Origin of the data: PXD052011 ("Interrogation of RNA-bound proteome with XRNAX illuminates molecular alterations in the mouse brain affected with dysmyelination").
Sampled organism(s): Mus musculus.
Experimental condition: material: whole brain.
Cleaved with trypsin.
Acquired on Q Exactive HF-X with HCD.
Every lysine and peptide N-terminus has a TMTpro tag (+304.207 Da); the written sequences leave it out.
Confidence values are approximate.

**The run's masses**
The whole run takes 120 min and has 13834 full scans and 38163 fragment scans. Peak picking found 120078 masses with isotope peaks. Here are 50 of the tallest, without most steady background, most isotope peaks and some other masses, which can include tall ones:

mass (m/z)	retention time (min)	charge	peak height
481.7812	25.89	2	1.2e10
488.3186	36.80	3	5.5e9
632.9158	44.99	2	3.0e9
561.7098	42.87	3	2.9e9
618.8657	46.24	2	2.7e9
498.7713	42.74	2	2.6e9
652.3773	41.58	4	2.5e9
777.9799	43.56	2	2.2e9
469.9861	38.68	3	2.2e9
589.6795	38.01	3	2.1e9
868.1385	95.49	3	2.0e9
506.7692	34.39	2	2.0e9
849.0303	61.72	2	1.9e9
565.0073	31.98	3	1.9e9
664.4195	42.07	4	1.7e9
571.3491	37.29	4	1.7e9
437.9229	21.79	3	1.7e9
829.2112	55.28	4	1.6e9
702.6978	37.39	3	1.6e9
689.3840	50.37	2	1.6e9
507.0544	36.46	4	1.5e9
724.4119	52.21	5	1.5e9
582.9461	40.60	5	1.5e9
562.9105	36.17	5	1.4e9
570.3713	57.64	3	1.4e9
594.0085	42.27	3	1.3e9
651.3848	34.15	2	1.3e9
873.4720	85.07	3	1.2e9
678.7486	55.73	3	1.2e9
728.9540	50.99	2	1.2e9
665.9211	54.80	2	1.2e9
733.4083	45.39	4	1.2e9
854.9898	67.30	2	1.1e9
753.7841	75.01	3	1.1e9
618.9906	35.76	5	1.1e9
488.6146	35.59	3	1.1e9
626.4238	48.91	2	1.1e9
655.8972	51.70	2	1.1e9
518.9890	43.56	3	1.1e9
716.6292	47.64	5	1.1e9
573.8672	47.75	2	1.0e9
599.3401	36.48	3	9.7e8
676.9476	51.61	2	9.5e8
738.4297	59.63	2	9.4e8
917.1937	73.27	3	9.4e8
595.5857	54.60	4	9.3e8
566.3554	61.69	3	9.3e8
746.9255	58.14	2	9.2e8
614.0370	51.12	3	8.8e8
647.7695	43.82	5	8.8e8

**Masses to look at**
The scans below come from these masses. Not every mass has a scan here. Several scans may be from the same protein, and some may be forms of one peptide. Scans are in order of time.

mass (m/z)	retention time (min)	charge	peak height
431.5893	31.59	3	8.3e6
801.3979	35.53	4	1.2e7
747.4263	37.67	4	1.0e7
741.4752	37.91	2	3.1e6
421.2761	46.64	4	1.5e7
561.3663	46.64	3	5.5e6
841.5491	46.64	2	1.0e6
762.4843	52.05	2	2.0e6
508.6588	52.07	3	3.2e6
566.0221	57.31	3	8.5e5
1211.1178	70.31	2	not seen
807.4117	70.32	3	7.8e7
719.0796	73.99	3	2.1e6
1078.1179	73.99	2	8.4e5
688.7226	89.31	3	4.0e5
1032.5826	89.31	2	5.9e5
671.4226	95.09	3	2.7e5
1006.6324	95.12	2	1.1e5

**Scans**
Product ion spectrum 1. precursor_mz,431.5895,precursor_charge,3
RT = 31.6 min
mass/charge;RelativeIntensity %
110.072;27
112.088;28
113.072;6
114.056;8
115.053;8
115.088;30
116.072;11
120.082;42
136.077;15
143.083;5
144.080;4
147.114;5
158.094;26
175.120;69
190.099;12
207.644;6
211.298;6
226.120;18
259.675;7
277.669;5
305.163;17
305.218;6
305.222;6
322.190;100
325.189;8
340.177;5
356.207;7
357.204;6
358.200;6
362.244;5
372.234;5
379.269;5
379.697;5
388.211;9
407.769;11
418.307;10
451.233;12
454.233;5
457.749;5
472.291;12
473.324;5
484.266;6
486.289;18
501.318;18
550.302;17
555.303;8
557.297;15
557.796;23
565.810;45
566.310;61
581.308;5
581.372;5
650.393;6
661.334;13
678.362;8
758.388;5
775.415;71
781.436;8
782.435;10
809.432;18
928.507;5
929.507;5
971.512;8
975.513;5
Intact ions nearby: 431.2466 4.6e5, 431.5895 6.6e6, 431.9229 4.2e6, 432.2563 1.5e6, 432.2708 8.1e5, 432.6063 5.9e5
Suggested sequence: GRPQVEFR
ID confidence: 0.99
Runners-up: nothing close
Ions assigned:
y1 175.120
y2 322.190
y3 451.233
y3^2 226.120
y4 550.302
y5 678.362
y6 775.415
y6^2 388.211
b2^2 259.675
b4^2 372.234
b6^2 486.289
y1-NH3 158.094
y2-NH3 305.163
y5-NH3 661.334
y6-NH3 758.388
y6-NH3^2 379.697
y7-NH3^2 457.749
b2-NH3 501.318
int. PQV 325.189
int. PQVE 454.233
immonium R-NH3 112.088
immonium F 120.082
intact tag 305.218

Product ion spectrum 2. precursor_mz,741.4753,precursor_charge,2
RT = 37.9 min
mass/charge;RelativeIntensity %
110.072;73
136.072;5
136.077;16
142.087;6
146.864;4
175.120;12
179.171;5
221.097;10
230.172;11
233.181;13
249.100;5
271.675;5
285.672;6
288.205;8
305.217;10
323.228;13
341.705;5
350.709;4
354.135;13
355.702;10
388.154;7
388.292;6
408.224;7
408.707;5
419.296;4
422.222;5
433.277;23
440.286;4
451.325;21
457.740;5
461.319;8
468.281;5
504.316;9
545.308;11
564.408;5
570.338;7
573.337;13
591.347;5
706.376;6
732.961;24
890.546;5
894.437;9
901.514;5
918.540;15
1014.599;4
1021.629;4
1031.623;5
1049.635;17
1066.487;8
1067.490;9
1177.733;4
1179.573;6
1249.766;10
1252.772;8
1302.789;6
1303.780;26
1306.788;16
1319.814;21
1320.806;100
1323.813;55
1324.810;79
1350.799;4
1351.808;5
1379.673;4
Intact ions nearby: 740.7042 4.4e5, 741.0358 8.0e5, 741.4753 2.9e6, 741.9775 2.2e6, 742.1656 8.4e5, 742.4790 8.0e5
Suggested sequence: RLTNELK
ID confidence: 0.80
Runners-up: nothing close
Ions assigned:
y1 451.325
y2 564.408
y6 1021.629
b1 461.319
b5 918.540
b6 1031.623
b5-NH3 901.514
b6-NH3 1014.599
a5 890.546
precursor-NH3^2 732.961
intact tag 305.217

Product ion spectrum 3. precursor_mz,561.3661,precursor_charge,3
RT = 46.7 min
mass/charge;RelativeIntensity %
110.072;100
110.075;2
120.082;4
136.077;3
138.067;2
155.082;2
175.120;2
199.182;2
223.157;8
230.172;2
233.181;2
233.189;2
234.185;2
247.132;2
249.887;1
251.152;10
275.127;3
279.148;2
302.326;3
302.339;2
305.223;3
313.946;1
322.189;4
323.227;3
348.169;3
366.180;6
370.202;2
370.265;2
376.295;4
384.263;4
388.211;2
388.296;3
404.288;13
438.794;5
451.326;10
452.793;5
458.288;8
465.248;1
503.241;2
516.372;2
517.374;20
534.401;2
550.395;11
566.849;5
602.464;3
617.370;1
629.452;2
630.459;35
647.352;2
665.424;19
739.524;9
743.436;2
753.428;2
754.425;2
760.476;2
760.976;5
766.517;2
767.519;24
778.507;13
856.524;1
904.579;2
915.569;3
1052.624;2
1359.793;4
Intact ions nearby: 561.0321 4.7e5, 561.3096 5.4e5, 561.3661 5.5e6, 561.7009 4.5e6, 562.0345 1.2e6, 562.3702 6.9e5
Suggested sequence: VLLHHLDVK
ID confidence: 0.99
Runners-up: nothing close
Ions assigned:
y1 451.326
y2 550.395
y3 665.424
y4 778.507
y5 915.569
y5^2 458.288
y6 1052.624
b1 404.288
b2 517.374
b3 630.459
b4 767.519
b4^2 384.263
b5 904.579
b5^2 452.793
b7^2 566.849
a1 376.295
a3 602.464
a4 739.524
int. LH-CO 223.157
int. HH-CO 247.132
int. LH 251.152
int. HH 275.127
int. HLD 366.180
int. LHH 388.211
int. HLDV 465.248
int. HHLD 503.241
immonium H 110.072

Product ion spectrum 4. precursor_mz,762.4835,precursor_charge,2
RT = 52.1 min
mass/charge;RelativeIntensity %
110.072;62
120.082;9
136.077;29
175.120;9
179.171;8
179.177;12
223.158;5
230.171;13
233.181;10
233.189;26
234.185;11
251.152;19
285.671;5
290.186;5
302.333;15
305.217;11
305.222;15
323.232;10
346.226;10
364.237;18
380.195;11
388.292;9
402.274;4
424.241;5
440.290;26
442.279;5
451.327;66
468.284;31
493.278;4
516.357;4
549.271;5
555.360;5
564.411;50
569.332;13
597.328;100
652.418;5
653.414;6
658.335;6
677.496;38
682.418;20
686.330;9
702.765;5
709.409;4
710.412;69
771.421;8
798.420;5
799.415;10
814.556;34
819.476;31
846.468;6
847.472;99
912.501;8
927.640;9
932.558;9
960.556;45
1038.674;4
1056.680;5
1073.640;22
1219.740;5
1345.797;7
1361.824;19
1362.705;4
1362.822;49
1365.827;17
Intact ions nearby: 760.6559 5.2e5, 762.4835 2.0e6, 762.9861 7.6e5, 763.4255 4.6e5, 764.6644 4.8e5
Suggested sequence: YEIHLIK
ID confidence: 0.99
Runners-up: nothing close
Ions assigned:
y1 451.327
y2 564.411
y3 677.496
y4 814.556
y5 927.640
y6 1056.680
b1 468.284
b2 597.328
b3 710.412
b4 847.472
b4^2 424.241
b5 960.556
b6 1073.640
y6-H2O 1038.674
a1 440.290
a2 569.332
a3 682.418
a4 819.476
a5 932.558
int. IH-CO 223.158
int. IH 251.152
int. IHL 364.237
int. EIH 380.195
immonium H 110.072
immonium Y 136.077
intact tag 305.217

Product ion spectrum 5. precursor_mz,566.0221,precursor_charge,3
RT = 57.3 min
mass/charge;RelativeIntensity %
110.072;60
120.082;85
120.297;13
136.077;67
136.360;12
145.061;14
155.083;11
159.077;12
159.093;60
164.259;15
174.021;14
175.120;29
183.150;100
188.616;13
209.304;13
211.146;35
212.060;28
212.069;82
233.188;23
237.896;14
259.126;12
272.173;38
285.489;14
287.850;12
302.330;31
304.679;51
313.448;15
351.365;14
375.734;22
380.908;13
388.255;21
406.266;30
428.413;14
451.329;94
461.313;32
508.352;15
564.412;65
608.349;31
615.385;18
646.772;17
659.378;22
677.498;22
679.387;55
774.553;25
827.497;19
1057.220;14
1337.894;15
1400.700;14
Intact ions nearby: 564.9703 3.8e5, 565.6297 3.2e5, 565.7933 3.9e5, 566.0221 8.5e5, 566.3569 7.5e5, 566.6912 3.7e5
Suggested sequence: VGM(ox)AVGSPLLK
ID confidence: 0.99
Runners-up: nothing close
Ions assigned:
y1 451.329
y2 564.412
y3 677.498
y4 774.553
b2 461.313
b3 608.349
b4 679.387
b4-CH4SO 615.385

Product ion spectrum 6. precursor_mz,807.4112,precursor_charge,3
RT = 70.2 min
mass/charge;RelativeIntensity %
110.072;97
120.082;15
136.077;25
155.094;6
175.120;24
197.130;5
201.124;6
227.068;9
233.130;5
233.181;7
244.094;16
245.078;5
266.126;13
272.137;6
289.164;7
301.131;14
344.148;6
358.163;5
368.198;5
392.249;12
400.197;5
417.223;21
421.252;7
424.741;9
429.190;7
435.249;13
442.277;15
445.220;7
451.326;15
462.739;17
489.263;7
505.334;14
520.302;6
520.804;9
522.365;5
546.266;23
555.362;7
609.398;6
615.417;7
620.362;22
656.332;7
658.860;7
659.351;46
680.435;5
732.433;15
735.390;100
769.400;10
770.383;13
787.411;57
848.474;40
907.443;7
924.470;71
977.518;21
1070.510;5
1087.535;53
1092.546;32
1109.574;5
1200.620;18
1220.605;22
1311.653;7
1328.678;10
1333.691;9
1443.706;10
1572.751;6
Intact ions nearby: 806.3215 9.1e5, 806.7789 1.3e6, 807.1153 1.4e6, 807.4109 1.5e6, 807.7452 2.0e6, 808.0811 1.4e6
Suggested sequence: SIDDLEDQLYHQLEQNR
ID confidence: 0.99
Runners-up: nothing close
Ions assigned:
y1 175.120
y2 289.164
y3 417.223
y4 546.266
y5 659.351
y6 787.411
y7 924.470
y7^2 462.739
y8 1087.535
y9 1200.620
y10 1328.678
y11 1443.706
y12 1572.751
b1 392.249
b2 505.334
b3 620.362
b4 735.390
b5 848.474
b6 977.518
b7 1092.546
b8 1220.605
b9 1333.691
y2-NH3 272.137
y3-NH3 400.197
y6-H2O 769.400
y6-NH3 770.383
y7-NH3 907.443
y8-NH3 1070.510
y10-NH3 1311.653
y10-NH3^2 656.332
int. ED-H2O 227.068
int. DQ 244.094
int. ED 245.078
int. HQ 266.126
int. YH 301.131
int. IDD 344.148
int. DLE 358.163
int. YHQ 429.190
immonium H 110.072
immonium Y 136.077

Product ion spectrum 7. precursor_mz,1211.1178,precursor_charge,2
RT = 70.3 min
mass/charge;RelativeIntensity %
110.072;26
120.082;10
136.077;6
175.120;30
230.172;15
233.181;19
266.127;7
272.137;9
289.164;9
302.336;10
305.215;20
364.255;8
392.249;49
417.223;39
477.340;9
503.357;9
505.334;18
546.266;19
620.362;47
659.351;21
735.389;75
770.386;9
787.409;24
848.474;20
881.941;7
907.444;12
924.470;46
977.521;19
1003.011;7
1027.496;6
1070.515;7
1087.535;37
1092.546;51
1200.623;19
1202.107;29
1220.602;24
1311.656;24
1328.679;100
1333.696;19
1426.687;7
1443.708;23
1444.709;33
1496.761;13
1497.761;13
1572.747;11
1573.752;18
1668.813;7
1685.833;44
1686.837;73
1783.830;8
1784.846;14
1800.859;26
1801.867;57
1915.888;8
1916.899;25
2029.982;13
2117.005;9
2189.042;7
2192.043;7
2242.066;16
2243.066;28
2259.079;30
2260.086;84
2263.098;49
Suggested sequence: SIDDLEDQLYHQLEQNR via the M+1 peak
ID confidence: 0.99
Runners-up: nothing close
Ions assigned:
y1 175.120
y2 289.164
y3 417.223
y4 546.266
y5 659.351
y6 787.409
y7 924.470
y8 1087.535
y9 1200.623
y10 1328.679
y11 1443.708
y12 1572.747
y13 1685.833
y14 1800.859
y15 1915.888
b1 392.249
b2 505.334
b3 620.362
b4 735.389
b5 848.474
b6 977.521
b7 1092.546
b8 1220.602
b9 1333.696
b10 1496.761
y2-NH3 272.137
y6-NH3 770.386
y7-NH3 907.444
y8-NH3 1070.515
y10-NH3 1311.656
y11-NH3 1426.687
y13-NH3 1668.813
y14-NH3 1783.830
a1 364.255
a2 477.340
precursor-NH3^2 1202.107
int. HQ 266.127
immonium H 110.072
immonium Y 136.077
intact tag 305.215
y11 13C 1444.709
b10 13C 1497.761
y12 13C 1573.752
y13 13C 1686.837
y14-NH3 13C 1784.846
y14 13C 1801.867
y15 13C 1916.899

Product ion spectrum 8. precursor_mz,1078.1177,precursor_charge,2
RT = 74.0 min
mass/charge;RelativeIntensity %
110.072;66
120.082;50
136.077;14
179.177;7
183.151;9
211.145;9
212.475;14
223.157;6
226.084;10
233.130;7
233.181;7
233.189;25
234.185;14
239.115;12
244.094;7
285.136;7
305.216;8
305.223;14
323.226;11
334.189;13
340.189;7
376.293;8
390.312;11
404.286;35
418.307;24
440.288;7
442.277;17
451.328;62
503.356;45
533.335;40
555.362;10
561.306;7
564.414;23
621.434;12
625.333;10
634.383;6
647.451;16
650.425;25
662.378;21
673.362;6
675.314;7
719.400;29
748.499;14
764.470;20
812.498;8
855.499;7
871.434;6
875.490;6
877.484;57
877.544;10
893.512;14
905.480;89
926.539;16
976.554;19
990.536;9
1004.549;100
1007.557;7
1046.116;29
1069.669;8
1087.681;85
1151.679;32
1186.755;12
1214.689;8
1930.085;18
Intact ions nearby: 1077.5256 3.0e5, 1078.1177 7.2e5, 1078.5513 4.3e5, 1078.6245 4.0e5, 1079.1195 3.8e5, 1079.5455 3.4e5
Suggested sequence: LDEGWVPLETM(ox)IK
ID confidence: 0.99
Runners-up: nothing close
Ions assigned:
y1 451.328
y2 564.414
y4 812.498
y7 1151.679
b1 418.307
b2 533.335
b3 662.378
b4 719.400
b5 905.480
b6 1004.549
b8 1214.689
y3-CH4SO 647.451
y4-CH4SO 748.499
y5-CH4SO 877.544
y7-CH4SO 1087.681
y8-CH4SO 1186.755
a1 390.312
a3 634.383
a5 877.484
a6 976.554
precursor-CH4SO^2 1046.116
int. PLE 340.189
intact tag 305.216

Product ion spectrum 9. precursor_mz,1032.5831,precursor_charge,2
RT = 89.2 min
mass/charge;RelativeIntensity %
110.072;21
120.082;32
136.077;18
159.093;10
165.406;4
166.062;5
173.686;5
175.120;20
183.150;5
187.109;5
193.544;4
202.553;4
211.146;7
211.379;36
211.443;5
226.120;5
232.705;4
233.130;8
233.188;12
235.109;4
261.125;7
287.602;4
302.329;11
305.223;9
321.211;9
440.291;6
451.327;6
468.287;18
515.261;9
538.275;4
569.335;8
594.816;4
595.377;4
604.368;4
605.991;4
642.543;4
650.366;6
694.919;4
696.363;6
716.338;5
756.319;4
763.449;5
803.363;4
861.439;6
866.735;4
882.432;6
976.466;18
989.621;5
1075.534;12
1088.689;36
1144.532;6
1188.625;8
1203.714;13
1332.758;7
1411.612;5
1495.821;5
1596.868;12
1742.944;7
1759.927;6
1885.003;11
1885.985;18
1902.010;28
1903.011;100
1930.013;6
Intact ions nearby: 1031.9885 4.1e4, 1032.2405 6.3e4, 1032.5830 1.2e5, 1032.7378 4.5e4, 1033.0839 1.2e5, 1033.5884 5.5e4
Suggested sequence: YTYEDVLLLSQFIR
ID confidence: 0.99
Runners-up: nothing close
Ions assigned:
y1 175.120
y5 650.366
y6 763.449
y8 989.621
y9 1088.689
y10 1203.714
y11 1332.758
y12 1495.821
y13 1596.868
b1 468.287
b2 569.335
b4 861.439
b5 976.466
b6 1075.534
b7 1188.625
b12-NH3 1759.927
a1 440.291
immonium F 120.082
immonium Y 136.077

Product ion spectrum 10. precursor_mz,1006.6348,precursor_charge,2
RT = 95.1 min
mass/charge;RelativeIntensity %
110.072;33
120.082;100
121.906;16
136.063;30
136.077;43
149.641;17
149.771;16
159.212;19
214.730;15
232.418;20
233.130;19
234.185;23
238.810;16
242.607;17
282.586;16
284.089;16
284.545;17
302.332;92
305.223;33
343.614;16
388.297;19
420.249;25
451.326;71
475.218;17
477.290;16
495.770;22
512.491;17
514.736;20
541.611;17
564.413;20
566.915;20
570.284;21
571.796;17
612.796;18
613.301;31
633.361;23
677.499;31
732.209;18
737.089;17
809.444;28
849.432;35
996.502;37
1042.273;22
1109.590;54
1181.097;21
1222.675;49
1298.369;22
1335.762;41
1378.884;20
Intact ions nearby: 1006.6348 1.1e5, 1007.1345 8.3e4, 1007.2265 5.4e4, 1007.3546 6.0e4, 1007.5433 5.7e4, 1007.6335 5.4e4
Suggested sequence: DVNTDFLLILLK
ID confidence: 0.99
Runners-up: nothing close
Ions assigned:
y1 451.326
y2 564.413
y3 677.499
b1 420.249
b3 633.361
b5 849.432
b6 996.502
b7 1109.590
b8 1222.675
b9 1335.762
immonium F 120.082

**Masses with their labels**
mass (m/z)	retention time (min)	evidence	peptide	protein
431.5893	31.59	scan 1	GRPQVEFR	L1cam
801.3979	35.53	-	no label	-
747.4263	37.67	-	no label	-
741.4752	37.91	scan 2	RLTNELK (uncertain)	Tpm1, if the peptide is right
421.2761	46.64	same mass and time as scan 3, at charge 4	VLLHHLDVK	L1cam
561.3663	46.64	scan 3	VLLHHLDVK	L1cam
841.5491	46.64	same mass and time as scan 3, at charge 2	VLLHHLDVK	L1cam
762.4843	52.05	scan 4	YEIHLIK	L1cam
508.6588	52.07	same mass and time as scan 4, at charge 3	YEIHLIK	L1cam
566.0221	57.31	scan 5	VGM(ox)AVGSPLLK	Mrps18a
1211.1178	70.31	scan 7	SIDDLEDQLYHQLEQNR via the M+1 peak	Tpm1
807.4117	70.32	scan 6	SIDDLEDQLYHQLEQNR	Tpm1
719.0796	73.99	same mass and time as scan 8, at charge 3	LDEGWVPLETM(ox)IK	Ssb
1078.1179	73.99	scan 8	LDEGWVPLETM(ox)IK	Ssb
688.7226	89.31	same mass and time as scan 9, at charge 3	YTYEDVLLLSQFIR	Mrps18a
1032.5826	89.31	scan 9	YTYEDVLLLSQFIR	Mrps18a
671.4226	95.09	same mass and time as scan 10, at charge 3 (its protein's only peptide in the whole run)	DVNTDFLLILLK	Dhx30 (rests on one peptide)
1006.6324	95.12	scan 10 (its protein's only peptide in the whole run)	DVNTDFLLILLK	Dhx30 (rests on one peptide)

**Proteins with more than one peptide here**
- Scans 1, 3 and 4: 3 peptides of Neural cell adhesion molecule L1 (L1cam, P11627). These scans cover residues 61-68, 1088-1094 and 1097-1105 of its 1260 residues.
- Scans 5 and 9: 2 peptides of Large ribosomal subunit protein mL66 (Mrps18a, Q99N85). These scans cover residues 81-94 and 172-182 of its 196 residues.